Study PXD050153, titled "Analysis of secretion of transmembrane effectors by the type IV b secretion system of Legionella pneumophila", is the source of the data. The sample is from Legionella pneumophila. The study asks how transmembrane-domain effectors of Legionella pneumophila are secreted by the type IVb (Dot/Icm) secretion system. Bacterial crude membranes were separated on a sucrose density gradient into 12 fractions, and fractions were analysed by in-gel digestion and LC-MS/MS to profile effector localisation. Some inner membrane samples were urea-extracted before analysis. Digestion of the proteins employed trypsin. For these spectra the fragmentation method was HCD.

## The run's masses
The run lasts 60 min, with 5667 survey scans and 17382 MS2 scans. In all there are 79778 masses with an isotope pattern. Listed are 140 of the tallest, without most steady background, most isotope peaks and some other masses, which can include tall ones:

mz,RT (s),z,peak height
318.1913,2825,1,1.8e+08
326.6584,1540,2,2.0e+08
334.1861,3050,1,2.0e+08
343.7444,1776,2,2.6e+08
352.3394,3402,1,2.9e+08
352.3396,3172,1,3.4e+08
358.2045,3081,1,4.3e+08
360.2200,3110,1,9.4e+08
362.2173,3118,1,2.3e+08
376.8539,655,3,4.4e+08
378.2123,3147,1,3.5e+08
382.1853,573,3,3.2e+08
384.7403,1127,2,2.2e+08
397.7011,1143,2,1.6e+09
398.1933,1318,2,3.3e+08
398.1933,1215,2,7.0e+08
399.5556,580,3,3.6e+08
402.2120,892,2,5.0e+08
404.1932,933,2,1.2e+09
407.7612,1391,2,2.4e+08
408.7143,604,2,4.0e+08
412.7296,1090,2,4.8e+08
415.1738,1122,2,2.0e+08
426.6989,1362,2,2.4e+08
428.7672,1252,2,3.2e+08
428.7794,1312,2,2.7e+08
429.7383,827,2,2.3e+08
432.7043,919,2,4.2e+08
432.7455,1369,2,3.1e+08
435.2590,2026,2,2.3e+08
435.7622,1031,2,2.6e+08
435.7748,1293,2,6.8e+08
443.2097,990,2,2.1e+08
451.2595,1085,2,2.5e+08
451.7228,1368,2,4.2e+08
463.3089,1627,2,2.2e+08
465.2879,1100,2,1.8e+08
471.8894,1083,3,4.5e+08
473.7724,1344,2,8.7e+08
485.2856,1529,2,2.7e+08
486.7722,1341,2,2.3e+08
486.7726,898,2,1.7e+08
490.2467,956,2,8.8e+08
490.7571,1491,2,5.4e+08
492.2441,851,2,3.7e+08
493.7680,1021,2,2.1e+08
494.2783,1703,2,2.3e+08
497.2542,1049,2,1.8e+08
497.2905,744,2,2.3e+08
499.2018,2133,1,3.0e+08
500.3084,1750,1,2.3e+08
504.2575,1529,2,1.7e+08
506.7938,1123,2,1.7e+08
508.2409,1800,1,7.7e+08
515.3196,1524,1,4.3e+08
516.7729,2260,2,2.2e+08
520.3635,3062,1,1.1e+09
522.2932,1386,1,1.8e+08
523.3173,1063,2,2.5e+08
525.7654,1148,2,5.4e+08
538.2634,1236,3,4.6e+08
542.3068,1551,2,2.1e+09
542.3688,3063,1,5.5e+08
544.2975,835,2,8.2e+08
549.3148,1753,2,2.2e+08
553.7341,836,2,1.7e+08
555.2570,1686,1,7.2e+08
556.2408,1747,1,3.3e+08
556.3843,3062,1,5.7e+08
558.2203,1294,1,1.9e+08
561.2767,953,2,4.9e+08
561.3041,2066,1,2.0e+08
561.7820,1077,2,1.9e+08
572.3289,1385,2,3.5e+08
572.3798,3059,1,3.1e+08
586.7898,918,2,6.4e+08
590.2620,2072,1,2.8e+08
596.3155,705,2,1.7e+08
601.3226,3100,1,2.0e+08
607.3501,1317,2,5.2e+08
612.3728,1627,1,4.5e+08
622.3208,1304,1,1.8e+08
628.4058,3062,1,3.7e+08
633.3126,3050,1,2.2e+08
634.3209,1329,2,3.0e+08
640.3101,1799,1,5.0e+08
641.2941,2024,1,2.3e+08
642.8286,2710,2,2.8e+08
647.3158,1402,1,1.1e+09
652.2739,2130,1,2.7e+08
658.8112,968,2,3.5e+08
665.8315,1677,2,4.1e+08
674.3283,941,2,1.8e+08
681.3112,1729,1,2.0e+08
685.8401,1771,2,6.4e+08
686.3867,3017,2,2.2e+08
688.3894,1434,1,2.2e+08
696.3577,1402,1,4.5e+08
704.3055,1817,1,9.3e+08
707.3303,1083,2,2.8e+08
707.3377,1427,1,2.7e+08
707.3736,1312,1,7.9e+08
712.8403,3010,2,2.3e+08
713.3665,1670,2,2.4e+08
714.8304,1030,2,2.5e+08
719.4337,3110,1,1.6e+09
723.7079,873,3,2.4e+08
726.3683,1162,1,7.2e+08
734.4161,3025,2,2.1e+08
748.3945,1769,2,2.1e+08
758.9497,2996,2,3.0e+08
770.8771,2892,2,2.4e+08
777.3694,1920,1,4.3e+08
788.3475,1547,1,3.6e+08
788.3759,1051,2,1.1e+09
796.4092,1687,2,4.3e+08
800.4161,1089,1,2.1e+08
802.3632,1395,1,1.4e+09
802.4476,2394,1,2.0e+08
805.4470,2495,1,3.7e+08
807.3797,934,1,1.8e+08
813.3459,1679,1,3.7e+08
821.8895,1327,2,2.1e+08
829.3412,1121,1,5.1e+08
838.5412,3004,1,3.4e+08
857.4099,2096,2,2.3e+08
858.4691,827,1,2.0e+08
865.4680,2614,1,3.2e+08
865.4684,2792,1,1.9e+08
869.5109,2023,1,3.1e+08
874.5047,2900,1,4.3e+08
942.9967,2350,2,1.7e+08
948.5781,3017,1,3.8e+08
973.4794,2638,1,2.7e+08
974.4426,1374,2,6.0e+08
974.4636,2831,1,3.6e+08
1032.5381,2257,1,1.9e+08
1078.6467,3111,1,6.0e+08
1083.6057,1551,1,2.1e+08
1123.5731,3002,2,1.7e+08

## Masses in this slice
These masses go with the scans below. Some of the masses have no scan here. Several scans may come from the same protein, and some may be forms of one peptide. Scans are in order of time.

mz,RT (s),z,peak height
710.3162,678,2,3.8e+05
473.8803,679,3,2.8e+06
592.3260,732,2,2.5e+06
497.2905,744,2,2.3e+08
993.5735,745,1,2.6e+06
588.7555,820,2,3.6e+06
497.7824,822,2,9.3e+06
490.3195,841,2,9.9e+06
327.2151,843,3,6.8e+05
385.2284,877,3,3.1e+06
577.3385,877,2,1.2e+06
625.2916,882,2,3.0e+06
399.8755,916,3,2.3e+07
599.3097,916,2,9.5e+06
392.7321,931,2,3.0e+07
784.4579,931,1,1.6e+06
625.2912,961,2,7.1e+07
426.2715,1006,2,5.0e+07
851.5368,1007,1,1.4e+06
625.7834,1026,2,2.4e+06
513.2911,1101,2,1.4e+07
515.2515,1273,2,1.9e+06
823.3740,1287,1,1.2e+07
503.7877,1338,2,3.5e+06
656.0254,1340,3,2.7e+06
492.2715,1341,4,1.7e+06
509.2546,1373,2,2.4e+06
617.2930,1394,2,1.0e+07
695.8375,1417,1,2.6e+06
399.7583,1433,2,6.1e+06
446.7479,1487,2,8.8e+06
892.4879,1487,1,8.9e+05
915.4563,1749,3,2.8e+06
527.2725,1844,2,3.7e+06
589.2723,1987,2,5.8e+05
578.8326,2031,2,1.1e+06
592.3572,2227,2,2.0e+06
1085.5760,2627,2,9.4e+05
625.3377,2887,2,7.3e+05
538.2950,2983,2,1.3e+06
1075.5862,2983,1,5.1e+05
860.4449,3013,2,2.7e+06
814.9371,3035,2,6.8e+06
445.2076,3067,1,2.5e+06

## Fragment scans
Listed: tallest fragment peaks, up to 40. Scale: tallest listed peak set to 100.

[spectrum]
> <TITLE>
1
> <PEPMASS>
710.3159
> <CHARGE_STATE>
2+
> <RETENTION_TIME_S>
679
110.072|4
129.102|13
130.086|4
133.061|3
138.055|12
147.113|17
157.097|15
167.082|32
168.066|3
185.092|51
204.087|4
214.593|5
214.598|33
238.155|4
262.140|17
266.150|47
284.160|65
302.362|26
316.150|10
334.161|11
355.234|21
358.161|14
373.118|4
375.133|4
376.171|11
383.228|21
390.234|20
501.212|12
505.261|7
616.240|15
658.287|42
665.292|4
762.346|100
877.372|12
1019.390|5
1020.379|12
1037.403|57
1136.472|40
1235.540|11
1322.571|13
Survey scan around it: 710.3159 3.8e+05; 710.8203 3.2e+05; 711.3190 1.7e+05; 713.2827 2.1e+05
Peak identities:
* 147.113 = y1 +K
* 262.140 = y2 +D
* 390.234 = y3 +K
* 505.261 = y4 +D
* 665.292 = y5 +C(+57.02)
* 762.346 = y6 +P
* 877.372 = y7 +D
* 1037.403 = y8 +C(+57.02)
* 1136.472 = y9 +V
* 1235.540 = y10 +V
* 1322.571 = y11 +S
* 185.092 = b2 +PS
* 284.160 = b3 +V
* 383.228 = b4 +V
* 658.287 = b6 +C(+57.02)D
* 129.102 = y1-H2O
* 130.086 = y1-NH3
* 1019.390 = y8-H2O
* 1020.379 = y8-NH3
* 167.082 = b2-H2O
* 266.150 = b3-H2O
* 157.097 = a2
* 355.234 = a4
* 373.118 = internal C(+57.02)DP
* 375.133 = internal VC(+57.02)D
* 501.212 = internal PC(+57.02)DK
* 616.240 = internal PC(+57.02)DKD
Peptide matches:
  PSVVC(+57.02)DPC(+57.02)DKDK: 99%

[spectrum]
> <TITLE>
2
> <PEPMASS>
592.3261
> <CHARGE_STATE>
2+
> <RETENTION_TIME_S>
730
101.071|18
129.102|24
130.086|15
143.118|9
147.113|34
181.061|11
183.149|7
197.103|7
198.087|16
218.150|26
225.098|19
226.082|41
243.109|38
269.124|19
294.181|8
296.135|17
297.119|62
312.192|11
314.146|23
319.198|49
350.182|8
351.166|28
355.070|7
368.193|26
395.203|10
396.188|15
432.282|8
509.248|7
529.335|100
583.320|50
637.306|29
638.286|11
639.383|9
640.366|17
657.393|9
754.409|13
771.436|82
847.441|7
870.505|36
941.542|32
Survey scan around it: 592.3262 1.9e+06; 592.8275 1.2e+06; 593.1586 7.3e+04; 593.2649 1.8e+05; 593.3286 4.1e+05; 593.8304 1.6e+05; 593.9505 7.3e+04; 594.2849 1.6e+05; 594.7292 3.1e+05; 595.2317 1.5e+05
Peak identities:
* 147.113 = y1 +K
* 218.150 = y2 +A
* 319.198 = y3 +T
* 432.282 = y4 +I
* 529.335 = y5 +P
* 657.393 = y6 +Q
* 771.436 = y7 +N
* 870.505 = y8 +V
* 941.542 = y9 +A
* 243.109 = b2 +QN
* 314.146 = b3 +A
* 129.102 = y1-H2O
* 130.086 = y1-NH3
* 639.383 = y6-H2O
* 640.366 = y6-NH3
* 754.409 = y7-NH3
* 225.098 = b2-H2O
* 226.082 = b2-NH3
* 296.135 = b3-H2O
* 297.119 = b3-NH3
* 395.203 = b4-H2O
* 396.188 = b4-NH3
* 509.248 = b5-H2O
* 637.306 = b6-H2O
* 638.286 = b6-NH3
* 847.441 = b8-H2O
* 101.071 = a1
* 583.320 = precursor-H2O²⁺
* 294.181 = internal PIT-H2O
* 312.192 = internal PIT
Peptide matches:
  QNAVNQPITAK: 99%

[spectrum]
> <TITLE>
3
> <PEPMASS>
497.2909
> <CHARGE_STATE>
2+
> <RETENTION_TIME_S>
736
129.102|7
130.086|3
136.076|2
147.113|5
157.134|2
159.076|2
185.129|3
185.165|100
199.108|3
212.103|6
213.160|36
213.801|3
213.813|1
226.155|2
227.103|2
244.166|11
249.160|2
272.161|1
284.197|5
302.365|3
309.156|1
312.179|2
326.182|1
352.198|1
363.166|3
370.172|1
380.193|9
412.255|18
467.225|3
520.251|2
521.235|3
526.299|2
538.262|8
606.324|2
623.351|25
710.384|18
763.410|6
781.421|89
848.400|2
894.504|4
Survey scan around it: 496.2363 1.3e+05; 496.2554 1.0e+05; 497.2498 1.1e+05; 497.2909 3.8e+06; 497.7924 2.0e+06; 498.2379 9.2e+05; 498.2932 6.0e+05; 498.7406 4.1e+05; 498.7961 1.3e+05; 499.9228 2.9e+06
Peak identities:
* 147.113 = y1 +K
* 244.166 = y2 +P
* 412.255 = y4 +PA
* 526.299 = y5 +N
* 623.351 = y6 +P
* 312.179 = y6²⁺
* 710.384 = y7 +S
* 781.421 = y8 +A
* 894.504 = y9 +I
* 213.160 = b2 +VI
* 284.197 = b3 +A
* 129.102 = y1-H2O
* 130.086 = y1-NH3
* 226.155 = y2-H2O
* 606.324 = y6-NH3
* 763.410 = y8-H2O
* 185.165 = a2
* 157.134 = internal IA-CO
* 159.076 = internal AS
* 185.129 = internal IA
* 212.103 = internal PN
* 272.161 = internal IAS
* 309.156 = internal PNP
* 370.172 = internal ASPN
* 380.193 = internal PNPA
Peptide matches:
  VIASPNPAPK: 99%

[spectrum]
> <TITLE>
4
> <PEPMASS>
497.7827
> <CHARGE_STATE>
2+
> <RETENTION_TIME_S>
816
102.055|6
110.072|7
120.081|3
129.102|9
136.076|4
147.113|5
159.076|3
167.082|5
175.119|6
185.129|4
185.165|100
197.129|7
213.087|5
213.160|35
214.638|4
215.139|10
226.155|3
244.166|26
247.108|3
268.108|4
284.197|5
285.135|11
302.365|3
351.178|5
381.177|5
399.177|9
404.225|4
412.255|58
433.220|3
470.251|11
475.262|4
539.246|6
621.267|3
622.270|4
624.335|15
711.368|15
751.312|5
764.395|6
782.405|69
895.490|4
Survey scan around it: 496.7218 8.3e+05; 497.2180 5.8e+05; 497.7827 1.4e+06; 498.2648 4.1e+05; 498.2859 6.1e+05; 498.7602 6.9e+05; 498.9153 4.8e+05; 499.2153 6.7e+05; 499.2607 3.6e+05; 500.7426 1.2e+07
Against scan 3, the neutral mass is about 0.98 Da heavier. The peaks in common include scan 3's b2, b3, y1, y2 and y4. Shifted by that mass: scan 3's y6 to 624.335, y7 to 711.368, y8 to 782.405, y9 to 895.490.
Peak identities:
* 147.113 = y1 +K
* 244.166 = y2 +P
* 412.255 = y4 +PA
* 624.335 = y6 +PN(+0.98)
* 711.368 = y7 +S
* 782.405 = y8 +A
* 895.490 = y9 +I
* 213.160 = b2 +VI
* 284.197 = b3 +A
* 129.102 = y1-H2O
* 226.155 = y2-H2O
* 764.395 = y8-H2O
* 185.165 = a2
* 159.076 = internal AS
* 185.129 = internal IA
* 213.087 = internal PN(+0.98)
* 381.177 = internal PN(+0.98)PA
Peptide matches:
  VIASPN(+0.98)PAPK: 98%

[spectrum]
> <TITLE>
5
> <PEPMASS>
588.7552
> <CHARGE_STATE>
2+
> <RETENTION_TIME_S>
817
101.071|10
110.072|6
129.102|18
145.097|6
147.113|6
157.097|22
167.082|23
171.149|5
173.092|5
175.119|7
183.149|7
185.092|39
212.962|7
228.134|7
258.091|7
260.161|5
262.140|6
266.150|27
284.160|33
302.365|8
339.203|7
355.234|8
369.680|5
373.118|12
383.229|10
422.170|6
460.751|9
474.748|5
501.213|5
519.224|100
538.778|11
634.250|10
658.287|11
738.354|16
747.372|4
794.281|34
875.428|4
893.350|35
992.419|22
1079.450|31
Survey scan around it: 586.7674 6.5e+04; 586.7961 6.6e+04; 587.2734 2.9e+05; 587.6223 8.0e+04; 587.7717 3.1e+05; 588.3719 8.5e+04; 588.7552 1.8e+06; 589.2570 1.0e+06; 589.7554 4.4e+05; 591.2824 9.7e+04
Compared with scan 1, this peptide measures about 243.12 Da lighter. Recurring here: scan 1's b2, b3, b4, b6, y1 and y2. Shifted by that mass: that scan's y5 to 422.170 (y3 here), y6 to 519.224 (y4 here), y7 to 634.250 (y5 here), y8 to 794.281 (y6 here), y9 to 893.350 (y7 here).
Peak identities:
* 147.113 = y1 +K
* 262.140 = y2 +D
* 422.170 = y3 +C(+57.02)
* 519.224 = y4 +P
* 634.250 = y5 +D
* 794.281 = y6 +C(+57.02)
* 893.350 = y7 +V
* 992.419 = y8 +V
* 1079.450 = y9 +S
* 185.092 = b2 +PS
* 284.160 = b3 +V
* 383.229 = b4 +V
* 658.287 = b6 +C(+57.02)D
* 129.102 = y1-H2O
* 501.213 = y4-H2O
* 167.082 = b2-H2O
* 266.150 = b3-H2O
* 157.097 = a2
* 355.234 = a4
* 258.091 = internal PC(+57.02)
* 373.118 = internal C(+57.02)DP
Peptide matches:
  PSVVC(+57.02)DPC(+57.02)DK: 99%

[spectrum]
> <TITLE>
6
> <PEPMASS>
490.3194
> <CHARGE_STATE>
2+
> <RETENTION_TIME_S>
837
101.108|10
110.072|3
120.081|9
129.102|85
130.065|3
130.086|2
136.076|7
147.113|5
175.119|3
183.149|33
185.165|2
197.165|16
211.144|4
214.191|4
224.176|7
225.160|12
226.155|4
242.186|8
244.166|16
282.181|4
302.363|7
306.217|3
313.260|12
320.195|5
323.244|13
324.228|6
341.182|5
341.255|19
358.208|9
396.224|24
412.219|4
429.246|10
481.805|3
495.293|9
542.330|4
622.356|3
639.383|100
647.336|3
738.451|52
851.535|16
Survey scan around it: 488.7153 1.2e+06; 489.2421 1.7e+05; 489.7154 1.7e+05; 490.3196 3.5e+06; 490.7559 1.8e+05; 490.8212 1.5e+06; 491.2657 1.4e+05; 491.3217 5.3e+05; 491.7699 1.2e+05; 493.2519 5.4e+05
Peak identities:
* 147.113 = y1 +K
* 244.166 = y2 +P
* 358.208 = y3 +N
* 429.246 = y4 +A
* 542.330 = y5 +I
* 639.383 = y6 +P
* 320.195 = y6²⁺
* 738.451 = y7 +V
* 851.535 = y8 +I
* 242.186 = b2 +KI
* 341.255 = b3 +V
* 129.102 = y1-H2O
* 130.086 = y1-NH3
* 226.155 = y2-H2O
* 341.182 = y3-NH3
* 412.219 = y4-NH3
* 622.356 = y6-NH3
* 224.176 = b2-H2O
* 225.160 = b2-NH3
* 323.244 = b3-H2O
* 324.228 = b3-NH3
* 211.144 = b4-NH3²⁺
* 101.108 = a1
* 214.191 = a2
* 313.260 = a3
* 481.805 = precursor-NH3²⁺
* 282.181 = internal PIA
* 396.224 = internal PIAN
Peptide matches:
  KIVPIANPK: 99%

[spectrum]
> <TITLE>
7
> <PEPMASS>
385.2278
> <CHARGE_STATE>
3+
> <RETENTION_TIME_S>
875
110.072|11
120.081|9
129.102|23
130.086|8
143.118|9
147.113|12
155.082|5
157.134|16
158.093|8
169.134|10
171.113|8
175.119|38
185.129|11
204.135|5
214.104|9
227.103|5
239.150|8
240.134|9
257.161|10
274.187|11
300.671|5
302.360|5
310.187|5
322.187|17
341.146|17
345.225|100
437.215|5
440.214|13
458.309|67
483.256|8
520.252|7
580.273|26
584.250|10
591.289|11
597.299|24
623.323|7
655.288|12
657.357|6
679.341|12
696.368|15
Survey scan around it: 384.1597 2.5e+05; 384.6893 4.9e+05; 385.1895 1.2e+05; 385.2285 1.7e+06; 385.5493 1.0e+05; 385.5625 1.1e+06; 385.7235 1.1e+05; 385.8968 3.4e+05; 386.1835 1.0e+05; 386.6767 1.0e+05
Peak identities:
* 175.119 = y1 +R
* 274.187 = y2 +V
* 345.225 = y3 +A
* 458.309 = y4 +I
* 257.161 = b2 +KQ
* 483.256 = b4 +PE
* 597.299 = b5 +N
* 696.368 = b6 +V
* 158.093 = y1-NH3
* 239.150 = b2-H2O
* 240.134 = b2-NH3
* 120.081 = b2-H2O²⁺
* 580.273 = b5-NH3
* 679.341 = b6-NH3
* 143.118 = internal AV-CO
* 157.134 = internal IA-CO
* 171.113 = internal AV
* 185.129 = internal IA
* 227.103 = internal PE
* 341.146 = internal PEN
* 440.214 = internal PENV
Peptide matches:
  KQPENVIAVR: 99%

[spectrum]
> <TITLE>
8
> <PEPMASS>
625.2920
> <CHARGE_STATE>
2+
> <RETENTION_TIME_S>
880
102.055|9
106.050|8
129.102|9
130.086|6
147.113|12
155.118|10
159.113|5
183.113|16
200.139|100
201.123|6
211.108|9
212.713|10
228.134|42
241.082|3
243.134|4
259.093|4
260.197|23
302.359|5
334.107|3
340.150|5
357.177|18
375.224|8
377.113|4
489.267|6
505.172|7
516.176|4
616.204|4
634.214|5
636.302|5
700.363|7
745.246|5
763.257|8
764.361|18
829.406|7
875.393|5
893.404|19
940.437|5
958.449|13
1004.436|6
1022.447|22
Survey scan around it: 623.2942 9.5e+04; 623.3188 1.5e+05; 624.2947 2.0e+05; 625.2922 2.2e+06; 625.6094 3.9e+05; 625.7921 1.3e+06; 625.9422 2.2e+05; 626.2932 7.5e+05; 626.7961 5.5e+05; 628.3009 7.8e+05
Peak identities:
* 147.113 = y1 +K
* 260.197 = y2 +L
* 375.224 = y3 +D
* 489.267 = y4 +N
* 636.302 = y5 +M(+15.99)
* 764.361 = y7 +GA
* 893.404 = y8 +E
* 1022.447 = y9 +E
* 228.134 = b2 +NL
* 357.177 = b3 +E
* 129.102 = y1-H2O
* 130.086 = y1-NH3
* 700.363 = y7-CH4SO
* 829.406 = y8-CH4SO
* 875.393 = y8-H2O
* 958.449 = y9-CH4SO
* 1004.436 = y9-H2O
* 211.108 = b2-NH3
* 340.150 = b3-NH3
* 200.139 = a2
* 241.082 = internal EE-H2O
* 243.134 = internal LE
* 259.093 = internal EE
* 377.113 = internal M(+15.99)ND
* 102.055 = immonium E
Peptide matches:
  NLEEGAM(+15.99)NDLK: 99%

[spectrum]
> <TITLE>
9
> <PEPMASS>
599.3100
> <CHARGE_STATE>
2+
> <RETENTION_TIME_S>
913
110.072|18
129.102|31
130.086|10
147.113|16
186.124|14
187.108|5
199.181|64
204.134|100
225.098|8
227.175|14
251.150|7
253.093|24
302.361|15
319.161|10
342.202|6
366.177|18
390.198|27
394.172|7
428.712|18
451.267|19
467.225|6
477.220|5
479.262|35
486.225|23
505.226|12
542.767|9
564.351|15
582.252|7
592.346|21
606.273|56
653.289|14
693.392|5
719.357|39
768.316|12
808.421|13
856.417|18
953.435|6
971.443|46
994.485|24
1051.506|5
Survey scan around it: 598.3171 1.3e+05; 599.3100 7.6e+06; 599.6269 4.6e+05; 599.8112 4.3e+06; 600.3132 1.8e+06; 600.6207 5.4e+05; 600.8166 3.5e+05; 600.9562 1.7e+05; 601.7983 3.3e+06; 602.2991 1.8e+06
Peak identities:
* 147.113 = y1 +K
* 204.134 = y2 +G
* 319.161 = y3 +D
* 390.198 = y4 +A
* 505.226 = y5 +D
* 606.273 = y6 +T
* 719.357 = y7 +I
* 856.417 = y8 +H
* 428.712 = y8²⁺
* 971.443 = y9 +D
* 486.225 = y9²⁺
* 542.767 = y10²⁺ +I
* 227.175 = b2 +LI
* 342.202 = b3 +D
* 479.262 = b4 +H
* 592.346 = b5 +I
* 693.392 = b6 +T
* 808.421 = b7 +D
* 994.485 = b9 +AD
* 1051.506 = b10 +G
* 129.102 = y1-H2O
* 130.086 = y1-NH3
* 186.124 = y2-H2O
* 187.108 = y2-NH3
* 953.435 = y9-H2O
* 477.220 = y9-H2O²⁺
* 199.181 = a2
* 451.267 = a4
* 564.351 = a5
* 225.098 = internal DH-CO
* 251.150 = internal HI
* 253.093 = internal DH
* 366.177 = internal IDH
* 467.225 = internal DHIT
* 110.072 = immonium H
Peptide matches:
  LIDHITDADGK: 99%

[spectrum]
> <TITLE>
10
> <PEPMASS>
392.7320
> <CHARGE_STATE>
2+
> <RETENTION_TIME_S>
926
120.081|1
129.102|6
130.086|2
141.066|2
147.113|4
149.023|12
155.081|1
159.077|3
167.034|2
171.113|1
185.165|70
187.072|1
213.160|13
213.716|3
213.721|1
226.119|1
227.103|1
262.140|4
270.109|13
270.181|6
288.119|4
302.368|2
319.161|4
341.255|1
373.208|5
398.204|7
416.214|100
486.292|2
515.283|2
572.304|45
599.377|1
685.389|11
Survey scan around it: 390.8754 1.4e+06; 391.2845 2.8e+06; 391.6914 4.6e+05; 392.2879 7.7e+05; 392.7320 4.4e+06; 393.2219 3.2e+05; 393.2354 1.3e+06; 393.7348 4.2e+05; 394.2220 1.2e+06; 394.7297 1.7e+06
Peak identities:
* 147.113 = y1 +K
* 262.140 = y2 +D
* 319.161 = y3 +G
* 416.214 = y4 +P
* 515.283 = y5 +V
* 572.304 = y6 +G
* 685.389 = y7 +I
* 213.160 = b2 +VI
* 270.181 = b3 +G
* 129.102 = y1-H2O
* 130.086 = y1-NH3
* 398.204 = y4-H2O
* 185.165 = a2
* 155.081 = internal PG
* 171.113 = internal IG
* 270.109 = internal PGD
Peptide matches:
  VIGVPGDK: 99%

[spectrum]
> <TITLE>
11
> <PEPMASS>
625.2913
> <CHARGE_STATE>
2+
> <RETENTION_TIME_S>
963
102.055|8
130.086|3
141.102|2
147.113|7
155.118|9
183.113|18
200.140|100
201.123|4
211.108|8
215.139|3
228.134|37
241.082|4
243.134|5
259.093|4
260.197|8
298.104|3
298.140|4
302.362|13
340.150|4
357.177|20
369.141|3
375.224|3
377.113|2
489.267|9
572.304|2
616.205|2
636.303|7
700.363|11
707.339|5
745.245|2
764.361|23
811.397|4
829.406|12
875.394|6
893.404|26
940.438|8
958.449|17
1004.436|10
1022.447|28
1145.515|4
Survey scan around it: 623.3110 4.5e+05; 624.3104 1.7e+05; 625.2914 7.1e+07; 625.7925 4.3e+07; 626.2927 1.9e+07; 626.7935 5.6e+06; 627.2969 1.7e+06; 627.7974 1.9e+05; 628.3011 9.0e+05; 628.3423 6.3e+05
Same precursor as scan 8. The peaks in common include scan 8's y1, y2, y3, y4, y5, y7, y8 and y9.
Peak identities:
* 147.113 = y1 +K
* 260.197 = y2 +L
* 375.224 = y3 +D
* 489.267 = y4 +N
* 636.303 = y5 +M(+15.99)
* 707.339 = y6 +A
* 764.361 = y7 +G
* 893.404 = y8 +E
* 1022.447 = y9 +E
* 228.134 = b2 +NL
* 357.177 = b3 +E
* 130.086 = y1-NH3
* 572.304 = y5-CH4SO
* 700.363 = y7-CH4SO
* 829.406 = y8-CH4SO
* 875.394 = y8-H2O
* 958.449 = y9-CH4SO
* 1004.436 = y9-H2O
* 211.108 = b2-NH3
* 340.150 = b3-NH3
* 200.140 = a2
* 215.139 = internal LE-CO
* 241.082 = internal EE-H2O
* 243.134 = internal LE
* 259.093 = internal EE
* 377.113 = internal M(+15.99)ND
* 102.055 = immonium E
Peptide matches:
  NLEEGAM(+15.99)NDLK: 99%

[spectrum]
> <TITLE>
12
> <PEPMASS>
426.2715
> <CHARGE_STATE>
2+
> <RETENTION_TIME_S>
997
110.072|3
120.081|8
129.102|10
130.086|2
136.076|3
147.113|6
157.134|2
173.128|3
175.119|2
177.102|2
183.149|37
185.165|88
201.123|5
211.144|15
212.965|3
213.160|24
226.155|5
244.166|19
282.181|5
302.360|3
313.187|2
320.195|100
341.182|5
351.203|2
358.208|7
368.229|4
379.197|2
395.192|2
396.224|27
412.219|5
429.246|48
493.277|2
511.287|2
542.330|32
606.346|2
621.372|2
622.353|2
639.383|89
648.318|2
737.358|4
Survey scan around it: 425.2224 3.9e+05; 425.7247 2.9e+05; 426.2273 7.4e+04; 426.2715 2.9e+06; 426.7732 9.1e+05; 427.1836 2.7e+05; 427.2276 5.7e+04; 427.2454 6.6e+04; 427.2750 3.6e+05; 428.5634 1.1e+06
Relative to scan 6, this peptide measures about 128.10 Da lighter. Recurring here: scan 6's y1, y2, y3, y4, y5, y6 and y6²⁺. Moved by the same mass: that scan's b3 to 213.160 (b2 here).
Peak identities:
* 147.113 = y1 +K
* 244.166 = y2 +P
* 358.208 = y3 +N
* 429.246 = y4 +A
* 542.330 = y5 +I
* 639.383 = y6 +P
* 320.195 = y6²⁺
* 213.160 = b2 +IV
* 129.102 = y1-H2O
* 130.086 = y1-NH3
* 226.155 = y2-H2O
* 341.182 = y3-NH3
* 412.219 = y4-NH3
* 622.353 = y6-NH3
* 185.165 = a2
* 183.149 = internal PI-CO
* 211.144 = internal PI
* 282.181 = internal PIA
* 396.224 = internal PIAN
* 493.277 = internal PIANP
Peptide matches:
  IVPIANPK: 99%

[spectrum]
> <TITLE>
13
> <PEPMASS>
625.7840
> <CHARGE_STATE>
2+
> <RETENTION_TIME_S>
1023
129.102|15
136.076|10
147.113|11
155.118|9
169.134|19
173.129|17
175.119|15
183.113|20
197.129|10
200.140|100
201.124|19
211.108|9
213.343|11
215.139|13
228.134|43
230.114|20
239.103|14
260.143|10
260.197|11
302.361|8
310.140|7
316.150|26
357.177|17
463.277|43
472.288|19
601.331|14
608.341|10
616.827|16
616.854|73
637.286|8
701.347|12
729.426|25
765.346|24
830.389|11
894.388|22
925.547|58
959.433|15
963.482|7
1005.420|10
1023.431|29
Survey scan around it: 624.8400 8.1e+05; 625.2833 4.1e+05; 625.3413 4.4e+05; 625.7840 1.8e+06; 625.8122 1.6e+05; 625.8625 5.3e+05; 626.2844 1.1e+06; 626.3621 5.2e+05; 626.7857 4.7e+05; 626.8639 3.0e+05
Compared with scan 8, this peptide measures about 0.98 Da heavier. Recurring here: that scan's b2, b3, y1 and y2. Shifted by that mass: that scan's y5 to 637.286, y7 to 765.346, y8 to 894.388, y9 to 1023.431.
Peak identities:
* 147.113 = y1 +K
* 260.197 = y2 +L
* 637.286 = y5 +M(+15.99)N(+0.98)D
* 765.346 = y7 +GA
* 894.388 = y8 +E
* 1023.431 = y9 +E
* 228.134 = b2 +NL
* 357.177 = b3 +E
* 129.102 = y1-H2O
* 310.140 = y5-H2O²⁺
* 701.347 = y7-CH4SO
* 830.389 = y8-CH4SO
* 959.433 = y9-CH4SO
* 1005.420 = y9-H2O
* 211.108 = b2-NH3
* 200.140 = a2
Peptide matches:
  NLEEGAM(+15.99)N(+0.98)DLK: 95%

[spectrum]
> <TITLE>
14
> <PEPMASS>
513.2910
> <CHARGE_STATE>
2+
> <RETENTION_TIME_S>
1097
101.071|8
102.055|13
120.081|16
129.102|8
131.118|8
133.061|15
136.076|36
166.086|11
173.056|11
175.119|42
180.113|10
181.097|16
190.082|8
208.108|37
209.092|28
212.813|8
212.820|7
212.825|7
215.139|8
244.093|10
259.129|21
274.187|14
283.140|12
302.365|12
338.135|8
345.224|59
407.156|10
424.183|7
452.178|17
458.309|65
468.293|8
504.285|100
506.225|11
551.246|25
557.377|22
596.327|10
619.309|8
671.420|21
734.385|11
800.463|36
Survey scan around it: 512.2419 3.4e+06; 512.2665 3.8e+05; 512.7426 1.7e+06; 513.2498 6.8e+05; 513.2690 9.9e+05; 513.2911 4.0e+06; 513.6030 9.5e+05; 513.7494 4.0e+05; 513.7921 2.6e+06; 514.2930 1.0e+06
Against scan 7, the neutral mass is about 128.09 Da lighter. The peaks in common include scan 7's y1, y2, y3 and y4.
Peak identities:
* 175.119 = y1 +R
* 274.187 = y2 +V
* 345.224 = y3 +A
* 458.309 = y4 +I
* 557.377 = y5 +V
* 671.420 = y6 +N
* 800.463 = y7 +E
* 208.108 = b2-H2O
* 209.092 = b2-NH3
* 338.135 = b3-NH3
* 452.178 = b4-NH3
* 551.246 = b5-NH3
* 734.385 = b7-H2O
* 101.071 = a1
* 504.285 = precursor-H2O²⁺
* 244.093 = internal EN
* 102.055 = immonium E
Peptide matches:
  QPENVIAVR: 99%

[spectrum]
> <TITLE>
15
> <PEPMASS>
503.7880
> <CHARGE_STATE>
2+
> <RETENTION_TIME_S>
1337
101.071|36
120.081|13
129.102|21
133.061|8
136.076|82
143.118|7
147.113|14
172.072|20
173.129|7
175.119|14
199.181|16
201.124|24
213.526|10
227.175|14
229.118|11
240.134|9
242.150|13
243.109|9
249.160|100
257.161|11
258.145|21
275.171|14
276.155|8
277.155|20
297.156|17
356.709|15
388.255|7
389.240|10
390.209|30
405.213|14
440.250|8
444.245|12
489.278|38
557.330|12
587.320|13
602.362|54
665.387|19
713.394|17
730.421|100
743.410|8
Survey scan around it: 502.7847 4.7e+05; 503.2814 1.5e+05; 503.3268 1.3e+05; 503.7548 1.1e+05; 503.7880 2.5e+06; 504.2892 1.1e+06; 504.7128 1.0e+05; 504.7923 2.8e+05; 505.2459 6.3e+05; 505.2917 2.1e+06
Peak identities:
* 175.119 = y1 +R
* 390.209 = y3 +TN
* 489.278 = y4 +V
* 602.362 = y5 +L
* 730.421 = y6 +Q
* 277.155 = b2 +YI
* 405.213 = b3 +Q
* 713.394 = y6-NH3
* 356.709 = y6-H2O²⁺
* 249.160 = a2
* 173.129 = internal VT-CO
* 201.124 = internal VT
* 242.150 = internal IQ
* 101.071 = immonium Q
* 136.076 = immonium Y
Peptide matches:
  YIQLVTNR: 99%

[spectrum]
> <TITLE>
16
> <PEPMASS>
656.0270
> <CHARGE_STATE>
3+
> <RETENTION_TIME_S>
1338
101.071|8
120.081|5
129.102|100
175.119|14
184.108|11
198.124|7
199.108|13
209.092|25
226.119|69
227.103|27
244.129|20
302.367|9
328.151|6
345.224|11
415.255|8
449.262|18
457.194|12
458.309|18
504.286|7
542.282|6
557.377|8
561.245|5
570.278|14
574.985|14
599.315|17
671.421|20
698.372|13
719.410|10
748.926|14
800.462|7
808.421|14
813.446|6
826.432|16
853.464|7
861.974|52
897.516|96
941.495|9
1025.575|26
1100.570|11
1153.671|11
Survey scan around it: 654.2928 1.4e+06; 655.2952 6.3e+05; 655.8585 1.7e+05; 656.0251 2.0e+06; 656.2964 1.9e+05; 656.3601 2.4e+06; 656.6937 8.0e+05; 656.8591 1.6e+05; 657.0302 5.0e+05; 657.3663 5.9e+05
Against scan 7, this peptide measures about 812.40 Da heavier. Recurring here: that scan's y1, y3 and y4.
Peak identities:
* 175.119 = y1 +R
* 345.224 = y3 +AV
* 458.309 = y4 +I
* 557.377 = y5 +V
* 671.421 = y6 +N
* 800.462 = y7 +E
* 897.516 = y8 +P
* 449.262 = y8²⁺
* 1025.575 = y9 +Q
* 1153.671 = y10 +K
* 748.926 = y13²⁺ +TEL
* 813.446 = y14²⁺ +E
* 861.974 = y15²⁺ +P
* 574.985 = y15³⁺
* 244.129 = b2 +DK
* 941.495 = b8
* 504.286 = y9-H2O²⁺
* 853.464 = y15-NH3²⁺
* 226.119 = b2-H2O
* 227.103 = b2-NH3
* 328.151 = internal PET
* 457.194 = internal PETE
* 570.278 = internal PETEL
* 698.372 = internal PETELK
* 101.071 = immonium Q
Peptide matches:
  DKPETELKQPENVIAVR: 99%

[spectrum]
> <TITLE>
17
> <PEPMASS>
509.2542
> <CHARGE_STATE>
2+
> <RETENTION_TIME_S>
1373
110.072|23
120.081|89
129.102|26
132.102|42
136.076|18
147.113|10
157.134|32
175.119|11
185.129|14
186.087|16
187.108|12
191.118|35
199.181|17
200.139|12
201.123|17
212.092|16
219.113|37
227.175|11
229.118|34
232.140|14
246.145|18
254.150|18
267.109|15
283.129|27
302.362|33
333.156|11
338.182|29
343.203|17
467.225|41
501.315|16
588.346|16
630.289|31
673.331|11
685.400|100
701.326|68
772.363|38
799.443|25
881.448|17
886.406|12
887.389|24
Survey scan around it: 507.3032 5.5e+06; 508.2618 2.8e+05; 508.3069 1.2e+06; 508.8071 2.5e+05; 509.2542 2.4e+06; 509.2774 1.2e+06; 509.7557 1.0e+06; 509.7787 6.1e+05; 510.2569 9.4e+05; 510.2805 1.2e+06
Peak identities:
* 132.102 = y1 +L
* 246.145 = y2 +N
* 201.123 = b2 +SL
* 338.182 = b3 +H
* 467.225 = b4 +E
* 630.289 = b5 +Y
* 701.326 = b6 +A
* 772.363 = b7 +A
* 886.406 = b8 +N
* 229.118 = y2-NH3
* 673.331 = a6
* 110.072 = immonium H
* 136.076 = immonium Y
Peptide matches:
  SLHEYAANL: 99%

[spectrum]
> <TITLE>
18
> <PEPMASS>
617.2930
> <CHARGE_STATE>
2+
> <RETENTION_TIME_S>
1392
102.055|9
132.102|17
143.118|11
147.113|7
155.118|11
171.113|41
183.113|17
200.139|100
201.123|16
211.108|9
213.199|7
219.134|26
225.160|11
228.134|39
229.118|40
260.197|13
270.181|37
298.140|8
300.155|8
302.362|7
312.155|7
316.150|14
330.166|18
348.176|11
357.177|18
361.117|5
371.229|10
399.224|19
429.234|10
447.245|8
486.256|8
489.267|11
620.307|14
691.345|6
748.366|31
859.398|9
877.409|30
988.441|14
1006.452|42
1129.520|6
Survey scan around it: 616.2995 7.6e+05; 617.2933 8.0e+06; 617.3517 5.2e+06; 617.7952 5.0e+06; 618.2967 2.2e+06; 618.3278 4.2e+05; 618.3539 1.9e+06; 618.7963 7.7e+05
Relative to scan 11, the neutral mass is about 16.00 Da lighter. The peaks in common include that scan's b2, b3, y1, y2 and y4. Shifted by that mass: scan 11's y5 to 620.307, y6 to 691.345, y7 to 748.366, y8 to 877.409, y9 to 1006.452.
Peak identities:
* 147.113 = y1 +K
* 260.197 = y2 +L
* 489.267 = y4 +ND
* 620.307 = y5 +M
* 691.345 = y6 +A
* 748.366 = y7 +G
* 877.409 = y8 +E
* 1006.452 = y9 +E
* 228.134 = b2 +NL
* 357.177 = b3 +E
* 859.398 = y8-H2O
* 988.441 = y9-H2O
* 211.108 = b2-NH3
* 200.139 = a2
* 201.123 = internal DL-CO
* 229.118 = internal DL
* 361.117 = internal MND
* 102.055 = immonium E
Peptide matches:
  NLEEGAMNDLK: 99%

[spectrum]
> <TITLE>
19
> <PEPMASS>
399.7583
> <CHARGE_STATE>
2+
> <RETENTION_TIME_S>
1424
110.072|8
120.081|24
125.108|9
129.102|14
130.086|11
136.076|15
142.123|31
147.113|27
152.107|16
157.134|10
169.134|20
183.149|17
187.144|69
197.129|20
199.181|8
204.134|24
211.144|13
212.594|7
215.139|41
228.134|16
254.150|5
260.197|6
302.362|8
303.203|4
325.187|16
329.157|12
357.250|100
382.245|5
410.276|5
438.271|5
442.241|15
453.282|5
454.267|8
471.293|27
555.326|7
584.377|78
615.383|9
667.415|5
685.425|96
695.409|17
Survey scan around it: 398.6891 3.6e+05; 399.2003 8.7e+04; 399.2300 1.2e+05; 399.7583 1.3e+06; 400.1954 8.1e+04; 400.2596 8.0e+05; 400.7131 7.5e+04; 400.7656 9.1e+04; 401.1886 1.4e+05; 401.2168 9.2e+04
Peak identities:
* 147.113 = y1 +K
* 260.197 = y2 +I
* 357.250 = y3 +P
* 471.293 = y4 +N
* 584.377 = y5 +L
* 685.425 = y6 +T
* 215.139 = b2 +LT
* 129.102 = y1-H2O
* 130.086 = y1-NH3
* 453.282 = y4-H2O
* 454.267 = y4-NH3
* 667.415 = y6-H2O
* 197.129 = b2-H2O
* 187.144 = a2
* 183.149 = internal PI-CO
* 211.144 = internal PI
* 228.134 = internal LN
* 325.187 = internal LNP
* 438.271 = internal LNPI
Peptide matches:
  LTLNPIK: 99%

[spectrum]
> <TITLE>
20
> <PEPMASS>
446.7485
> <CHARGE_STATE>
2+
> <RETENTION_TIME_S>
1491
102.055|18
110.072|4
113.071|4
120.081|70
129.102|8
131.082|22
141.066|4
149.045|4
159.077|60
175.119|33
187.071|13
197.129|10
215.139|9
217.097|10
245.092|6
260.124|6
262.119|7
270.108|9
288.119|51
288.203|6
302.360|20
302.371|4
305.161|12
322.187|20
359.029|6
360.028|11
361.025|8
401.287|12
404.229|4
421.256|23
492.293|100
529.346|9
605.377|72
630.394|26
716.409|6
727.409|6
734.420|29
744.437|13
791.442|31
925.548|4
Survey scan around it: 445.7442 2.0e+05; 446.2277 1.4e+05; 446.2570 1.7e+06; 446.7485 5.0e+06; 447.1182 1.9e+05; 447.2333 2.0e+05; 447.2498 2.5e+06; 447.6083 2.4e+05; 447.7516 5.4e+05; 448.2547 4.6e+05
Peak identities:
* 175.119 = y1 +R
* 322.187 = y2 +F
* 421.256 = y3 +V
* 492.293 = y4 +A
* 605.377 = y5 +I
* 734.420 = y6 +E
* 791.442 = y7 +G
* 159.077 = b2 +TG
* 288.119 = b3 +E
* 305.161 = y2-NH3
* 404.229 = y3-NH3
* 716.409 = y6-H2O
* 141.066 = b2-H2O
* 270.108 = b3-H2O
* 131.082 = a2
* 260.124 = a3
* 187.071 = internal GE
* 102.055 = immonium E
* 120.081 = immonium F
Peptide matches:
  TGEIAVFR: 99%

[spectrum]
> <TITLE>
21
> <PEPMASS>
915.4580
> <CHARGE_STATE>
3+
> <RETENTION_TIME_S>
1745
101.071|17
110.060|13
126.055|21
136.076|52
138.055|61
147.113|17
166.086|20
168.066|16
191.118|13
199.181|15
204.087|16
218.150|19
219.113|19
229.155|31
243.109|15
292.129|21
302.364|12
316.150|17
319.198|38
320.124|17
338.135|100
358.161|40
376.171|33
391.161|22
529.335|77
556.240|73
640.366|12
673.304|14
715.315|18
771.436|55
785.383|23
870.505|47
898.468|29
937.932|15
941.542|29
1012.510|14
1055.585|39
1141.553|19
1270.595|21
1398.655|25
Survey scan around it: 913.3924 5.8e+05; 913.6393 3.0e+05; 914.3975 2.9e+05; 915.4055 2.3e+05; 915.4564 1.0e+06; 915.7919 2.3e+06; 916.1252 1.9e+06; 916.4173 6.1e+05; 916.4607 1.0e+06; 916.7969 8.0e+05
Compared with scan 2, this peptide measures about 1560.71 Da heavier. Recurring here: scan 2's y1, y2, y3, y5, y7, y8 and y9.
Peak identities:
* 147.113 = y1 +K
* 218.150 = y2 +A
* 319.198 = y3 +T
* 529.335 = y5 +PI
* 771.436 = y7 +NQ
* 870.505 = y8 +V
* 941.542 = y9 +A
* 1055.585 = y10 +N
* 785.383 = b6
* 898.468 = b7 +I
* 1012.510 = b8 +N
* 1141.553 = b9 +E
* 1270.595 = b10 +E
* 1398.655 = b11 +Q
* 937.932 = b15²⁺
* 640.366 = y6-NH3
* 199.181 = a2
* 243.109 = internal QN
* 292.129 = internal QY
* 101.071 = immonium Q
* 136.076 = immonium Y
Peptide matches:
  LLEEHYINEEQYQNAVNQPITAK: 99%

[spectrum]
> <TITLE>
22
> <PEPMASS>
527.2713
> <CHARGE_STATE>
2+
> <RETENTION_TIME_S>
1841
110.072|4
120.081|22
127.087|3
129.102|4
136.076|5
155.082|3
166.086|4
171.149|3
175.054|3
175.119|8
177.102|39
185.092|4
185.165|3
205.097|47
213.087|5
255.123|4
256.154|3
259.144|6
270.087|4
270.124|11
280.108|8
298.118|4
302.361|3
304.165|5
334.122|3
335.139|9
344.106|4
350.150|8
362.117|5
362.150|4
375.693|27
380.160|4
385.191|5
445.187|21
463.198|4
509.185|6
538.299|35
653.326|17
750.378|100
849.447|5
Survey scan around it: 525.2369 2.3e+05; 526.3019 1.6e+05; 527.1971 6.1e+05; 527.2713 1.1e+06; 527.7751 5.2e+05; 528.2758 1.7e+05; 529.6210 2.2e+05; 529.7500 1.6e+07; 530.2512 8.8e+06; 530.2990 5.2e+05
Peak identities:
* 175.119 = y1 +R
* 538.299 = y4 +SYL
* 653.326 = y5 +D
* 750.378 = y6 +P
* 375.693 = y6²⁺
* 849.447 = y7 +V
* 205.097 = b2 +GF
* 304.165 = b3 +V
* 177.102 = a2
* 185.092 = internal PD-CO
* 213.087 = internal PD
* 120.081 = immonium F
* 136.076 = immonium Y
Peptide matches:
  GFVPDSYLR: 99%

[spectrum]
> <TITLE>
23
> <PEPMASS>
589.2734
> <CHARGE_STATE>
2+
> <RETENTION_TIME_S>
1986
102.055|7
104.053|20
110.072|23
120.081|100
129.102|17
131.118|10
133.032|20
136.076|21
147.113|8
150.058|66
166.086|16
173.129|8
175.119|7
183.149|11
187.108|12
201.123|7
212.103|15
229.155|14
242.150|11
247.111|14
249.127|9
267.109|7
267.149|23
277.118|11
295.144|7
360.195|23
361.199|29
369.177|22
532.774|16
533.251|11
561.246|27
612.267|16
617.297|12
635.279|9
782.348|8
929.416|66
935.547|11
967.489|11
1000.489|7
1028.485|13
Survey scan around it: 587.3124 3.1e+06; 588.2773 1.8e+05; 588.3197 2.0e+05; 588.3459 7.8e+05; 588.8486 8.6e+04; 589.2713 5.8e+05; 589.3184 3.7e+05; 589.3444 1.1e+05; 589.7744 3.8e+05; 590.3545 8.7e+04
Peak identities:
* 150.058 = y1 +M
* 249.127 = y2 +V
* 617.297 = y6
* 295.144 = b2 +FF
* 561.246 = b4 +EH
* 929.416 = b8
* 1028.485 = b9 +V
* 267.149 = a2
* 533.251 = a4
* 1000.489 = a9
* 267.109 = internal EH
* 277.118 = internal FE
* 369.177 = internal PGVD
* 102.055 = immonium E
* 104.053 = immonium M
* 110.072 = immonium H
* 120.081 = immonium F
Peptide matches:
  FFEHPGVDVM: 65%

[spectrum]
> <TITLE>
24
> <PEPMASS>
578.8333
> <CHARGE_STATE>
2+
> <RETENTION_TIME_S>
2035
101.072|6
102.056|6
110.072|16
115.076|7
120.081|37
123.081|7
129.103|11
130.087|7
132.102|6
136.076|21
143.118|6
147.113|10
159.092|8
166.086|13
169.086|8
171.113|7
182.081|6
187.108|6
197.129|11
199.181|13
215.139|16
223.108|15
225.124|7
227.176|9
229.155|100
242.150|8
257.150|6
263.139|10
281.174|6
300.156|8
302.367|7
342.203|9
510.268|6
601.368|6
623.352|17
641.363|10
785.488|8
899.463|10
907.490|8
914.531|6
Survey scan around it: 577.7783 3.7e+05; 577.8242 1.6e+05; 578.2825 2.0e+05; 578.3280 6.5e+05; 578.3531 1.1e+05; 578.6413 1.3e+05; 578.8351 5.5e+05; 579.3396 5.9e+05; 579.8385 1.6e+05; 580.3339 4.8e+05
Peak identities:
* 147.113 = y1 +K
* 601.368 = y5
* 785.488 = y7 +AL
* 914.531 = y8 +E
* 129.103 = y1-H2O
* 130.087 = y1-NH3
* 225.124 = b2-H2O
* 102.056 = a1
* 215.139 = a2
* 101.072 = immonium Q
Peptide matches:
  ELEALNQVLK: 85%

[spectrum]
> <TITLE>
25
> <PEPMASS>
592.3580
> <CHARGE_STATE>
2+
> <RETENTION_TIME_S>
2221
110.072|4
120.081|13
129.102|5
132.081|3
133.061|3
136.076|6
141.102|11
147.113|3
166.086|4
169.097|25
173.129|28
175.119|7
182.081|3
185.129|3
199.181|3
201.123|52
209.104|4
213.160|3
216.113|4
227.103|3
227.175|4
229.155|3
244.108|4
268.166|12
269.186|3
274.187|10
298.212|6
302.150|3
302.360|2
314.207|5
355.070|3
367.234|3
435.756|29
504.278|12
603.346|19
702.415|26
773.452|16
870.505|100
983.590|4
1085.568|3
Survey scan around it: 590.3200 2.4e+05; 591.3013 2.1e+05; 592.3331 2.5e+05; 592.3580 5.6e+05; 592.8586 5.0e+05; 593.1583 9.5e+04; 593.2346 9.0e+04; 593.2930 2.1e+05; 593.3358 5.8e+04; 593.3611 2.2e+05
Peak identities:
* 175.119 = y1 +R
* 274.187 = y2 +V
* 504.278 = y4 +TE
* 603.346 = y5 +V
* 702.415 = y6 +V
* 773.452 = y7 +A
* 870.505 = y8 +P
* 435.756 = y8²⁺
* 983.590 = y9 +I
* 201.123 = b2 +SL
* 314.207 = b3 +I
* 173.129 = a2
* 141.102 = internal PA-CO
* 169.097 = internal PA
* 199.181 = internal LI-CO
* 227.175 = internal LI
* 268.166 = internal PAV
* 367.234 = internal PAVV
Peptide matches:
  SLIPAVVTEVR: 99%

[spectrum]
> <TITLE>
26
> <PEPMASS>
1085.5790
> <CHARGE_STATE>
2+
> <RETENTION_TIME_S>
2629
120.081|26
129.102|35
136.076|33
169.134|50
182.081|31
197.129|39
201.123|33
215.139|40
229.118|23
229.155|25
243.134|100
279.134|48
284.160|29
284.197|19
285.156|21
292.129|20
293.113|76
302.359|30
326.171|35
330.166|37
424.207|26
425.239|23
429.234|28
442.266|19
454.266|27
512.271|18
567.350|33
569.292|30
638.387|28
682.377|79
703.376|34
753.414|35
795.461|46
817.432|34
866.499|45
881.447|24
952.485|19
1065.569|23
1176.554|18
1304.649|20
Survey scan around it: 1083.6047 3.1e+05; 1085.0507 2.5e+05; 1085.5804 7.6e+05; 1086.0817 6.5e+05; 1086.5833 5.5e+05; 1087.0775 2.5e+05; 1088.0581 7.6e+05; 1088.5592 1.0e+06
Peak identities:
* 182.081 = y1 +Y
* 424.207 = y3 +IE
* 1176.554 = y10
* 1304.649 = y11 +K
* 229.118 = b2 +ID
* 326.171 = b3 +P
* 425.239 = b4 +V
* 512.271 = b5 +S
* 569.292 = b6 +G
* 682.377 = b7 +L
* 795.461 = b8 +L
* 866.499 = b9 +A
* 817.432 = b16²⁺
* 293.113 = y2-H2O
* 201.123 = a2
* 169.134 = internal PV-CO
* 197.129 = internal PV
* 215.139 = internal IE-CO
* 243.134 = internal IE
* 284.160 = internal PVS
* 284.197 = internal GLL
* 285.156 = internal NGI
* 454.266 = internal PVSGL
* 567.350 = internal PVSGLL
* 136.076 = immonium Y
Peptide matches:
  IDPVSGLLAKPNQENGIIEY: 99%

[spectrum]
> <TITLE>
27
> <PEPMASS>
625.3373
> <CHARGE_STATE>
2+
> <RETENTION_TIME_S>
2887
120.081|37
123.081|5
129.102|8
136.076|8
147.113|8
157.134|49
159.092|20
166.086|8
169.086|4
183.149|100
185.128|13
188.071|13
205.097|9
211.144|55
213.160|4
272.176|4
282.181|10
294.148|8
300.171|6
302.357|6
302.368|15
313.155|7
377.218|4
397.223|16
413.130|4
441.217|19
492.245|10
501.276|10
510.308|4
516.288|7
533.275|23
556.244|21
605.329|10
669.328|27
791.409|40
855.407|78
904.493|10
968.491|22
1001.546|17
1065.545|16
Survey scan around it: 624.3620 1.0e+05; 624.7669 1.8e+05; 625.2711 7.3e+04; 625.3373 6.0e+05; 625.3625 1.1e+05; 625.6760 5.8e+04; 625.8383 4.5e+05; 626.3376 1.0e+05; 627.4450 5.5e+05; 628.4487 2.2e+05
Peak identities:
* 147.113 = y1 +K
* 294.148 = y2 +M(+15.99)
* 441.217 = y3 +F
* 556.244 = y4 +D
* 669.328 = y5 +I
* 855.407 = y6 +W
* 968.491 = y7 +L
* 1065.545 = y8 +P
* 533.275 = y8²⁺
* 185.128 = b2 +AL
* 282.181 = b3 +P
* 129.102 = y1-H2O
* 377.218 = y3-CH4SO
* 492.245 = y4-CH4SO
* 605.329 = y5-CH4SO
* 791.409 = y6-CH4SO
* 904.493 = y7-CH4SO
* 1001.546 = y8-CH4SO
* 501.276 = y8-CH4SO²⁺
* 157.134 = a2
* 183.149 = internal LP-CO
* 211.144 = internal LP
* 272.176 = internal LW-CO
* 300.171 = internal LW
* 397.223 = internal PLW
* 510.308 = internal LPLW
* 120.081 = immonium F
* 159.092 = immonium W
Peptide matches:
  ALPLWIDFM(+15.99)K: 99%

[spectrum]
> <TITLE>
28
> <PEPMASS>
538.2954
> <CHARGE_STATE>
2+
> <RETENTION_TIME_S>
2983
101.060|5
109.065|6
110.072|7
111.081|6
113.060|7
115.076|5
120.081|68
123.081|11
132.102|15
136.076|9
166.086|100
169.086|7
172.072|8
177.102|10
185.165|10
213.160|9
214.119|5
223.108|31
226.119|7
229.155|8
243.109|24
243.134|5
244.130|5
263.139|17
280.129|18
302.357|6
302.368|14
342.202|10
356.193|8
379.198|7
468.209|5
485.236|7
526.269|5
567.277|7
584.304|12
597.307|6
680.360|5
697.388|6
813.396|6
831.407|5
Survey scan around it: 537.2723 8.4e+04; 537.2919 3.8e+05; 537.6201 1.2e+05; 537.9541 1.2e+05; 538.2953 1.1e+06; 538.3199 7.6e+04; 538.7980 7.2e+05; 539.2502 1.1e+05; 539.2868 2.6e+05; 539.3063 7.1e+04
Peak identities:
* 166.086 = y1 +F
* 223.108 = y2 +G
* 280.129 = y3 +G
* 379.198 = y4 +V
* 172.072 = b2 +NG
* 243.109 = b3 +A
* 356.193 = b4 +I
* 485.236 = b5 +E
* 584.304 = b6 +V
* 697.388 = b7 +L
* 468.209 = b5-NH3
* 567.277 = b6-NH3
* 680.360 = b7-NH3
* 185.165 = internal VL-CO
* 213.160 = internal VL
* 214.119 = internal VGG
* 243.134 = internal IE
* 342.202 = internal IEV
* 120.081 = immonium F
Peptide matches:
  NGAIEVLVGGF: 99%

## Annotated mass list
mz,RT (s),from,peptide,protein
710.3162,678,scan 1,PSVVC(+57.02)DPC(+57.02)DKDK,Penicillin-binding protein 1A (A0AAN5T091)
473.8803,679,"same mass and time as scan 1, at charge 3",PSVVC(+57.02)DPC(+57.02)DKDK,Penicillin-binding protein 1A (A0AAN5T091)
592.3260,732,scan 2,QNAVNQPITAK,Penicillin-binding protein 1A (A0AAN5T091)
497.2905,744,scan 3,VIASPNPAPK,Cytochrome c type biogenesis protein CycH (A0A128KZU2)
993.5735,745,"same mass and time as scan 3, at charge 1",VIASPNPAPK,Cytochrome c type biogenesis protein CycH (A0A128KZU2)
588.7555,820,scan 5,PSVVC(+57.02)DPC(+57.02)DK,Penicillin-binding protein 1A (A0AAN5T091)
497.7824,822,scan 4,VIASPN(+0.98)PAPK,Cytochrome c type biogenesis protein CycH (A0A128KZU2)
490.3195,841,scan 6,KIVPIANPK,lepB-1
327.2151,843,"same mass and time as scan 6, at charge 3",KIVPIANPK,lepB-1
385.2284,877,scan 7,KQPENVIAVR,Penicillin-binding protein 1A (A0AAN5T091)
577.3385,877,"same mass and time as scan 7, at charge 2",KQPENVIAVR,Penicillin-binding protein 1A (A0AAN5T091)
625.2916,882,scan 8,NLEEGAM(+15.99)NDLK,Cytochrome c type biogenesis protein CycH (A0A128KZU2)
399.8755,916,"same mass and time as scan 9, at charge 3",LIDHITDADGK,Penicillin-binding protein 1A (A0AAN5T091)
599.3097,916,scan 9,LIDHITDADGK,Penicillin-binding protein 1A (A0AAN5T091)
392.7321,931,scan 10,VIGVPGDK,lepB-1
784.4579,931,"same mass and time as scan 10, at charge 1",VIGVPGDK,lepB-1
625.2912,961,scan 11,NLEEGAM(+15.99)NDLK,Cytochrome c type biogenesis protein CycH (A0A128KZU2)
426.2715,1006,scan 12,IVPIANPK,lepB-1
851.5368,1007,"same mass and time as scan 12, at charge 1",IVPIANPK,lepB-1
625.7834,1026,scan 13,NLEEGAM(+15.99)N(+0.98)DLK,Cytochrome c type biogenesis protein CycH (A0A128KZU2)
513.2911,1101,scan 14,QPENVIAVR,Penicillin-binding protein 1A (A0AAN5T091)
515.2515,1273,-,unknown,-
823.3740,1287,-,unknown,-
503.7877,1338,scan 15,YIQLVTNR,Cytochrome c type biogenesis protein CycH (A0A128KZU2)
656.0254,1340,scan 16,DKPETELKQPENVIAVR,Penicillin-binding protein 1A (A0AAN5T091)
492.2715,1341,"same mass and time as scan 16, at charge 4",DKPETELKQPENVIAVR,Penicillin-binding protein 1A (A0AAN5T091)
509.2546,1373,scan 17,SLHEYAANL,Penicillin-binding protein 1A (A0AAN5T091)
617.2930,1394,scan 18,NLEEGAMNDLK,Cytochrome c type biogenesis protein CycH (A0A128KZU2)
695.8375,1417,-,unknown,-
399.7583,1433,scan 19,LTLNPIK,Site-2 protease family protein (A0A378K3G5)
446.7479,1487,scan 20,TGEIAVFR,lepB-1
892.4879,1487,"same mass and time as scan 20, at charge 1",TGEIAVFR,lepB-1
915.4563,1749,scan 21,LLEEHYINEEQYQNAVNQPITAK,Penicillin-binding protein 1A (A0AAN5T091)
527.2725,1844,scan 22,GFVPDSYLR,lepB-1
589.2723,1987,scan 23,FFEHPGVDVM (uncertain),"Penicillin-binding protein 1A (A0AAN5T091), if the peptide is right"
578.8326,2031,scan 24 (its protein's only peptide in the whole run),ELEALNQVLK,pgk (rests on one peptide)
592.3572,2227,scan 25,SLIPAVVTEVR,Penicillin-binding protein 1A (A0AAN5T091)
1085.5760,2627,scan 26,IDPVSGLLAKPNQENGIIEY,Penicillin-binding protein 1A (A0AAN5T091)
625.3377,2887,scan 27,ALPLWIDFM(+15.99)K,Penicillin-binding protein 1A (A0AAN5T091)
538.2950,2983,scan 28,NGAIEVLVGGF,Penicillin-binding protein 1A (A0AAN5T091)
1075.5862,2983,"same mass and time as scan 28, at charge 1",NGAIEVLVGGF,Penicillin-binding protein 1A (A0AAN5T091)
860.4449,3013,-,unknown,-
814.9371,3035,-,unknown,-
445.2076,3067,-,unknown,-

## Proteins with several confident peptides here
- Scans 1, 2, 5, 7, 9, 14, 16, 17, 21, 25, 26, 27 and 28: 13 peptides of Penicillin-binding protein 1A (JBJ86_05290, A0AAN5T091). These scans cover residues 233-255, 350-360, 439-449, 594-604, 611-622, 700-718 and 723-759 of its 794 residues. Scan 23 may belong here too.
- Scans 3, 4, 8, 11, 13, 15 and 18: 3 peptides of Cytochrome c type biogenesis protein CycH (JBK99_10270, A0A128KZU2). These scans cover residues 29-38, 63-73 and 83-90 of its 134 residues.
- Scans 6, 10, 12, 20 and 22: 5 peptides of Signal peptidase I (lepB-1, Q5ZUD3). These scans cover residues 106-122, 135-142 and 225-233 of its 260 residues.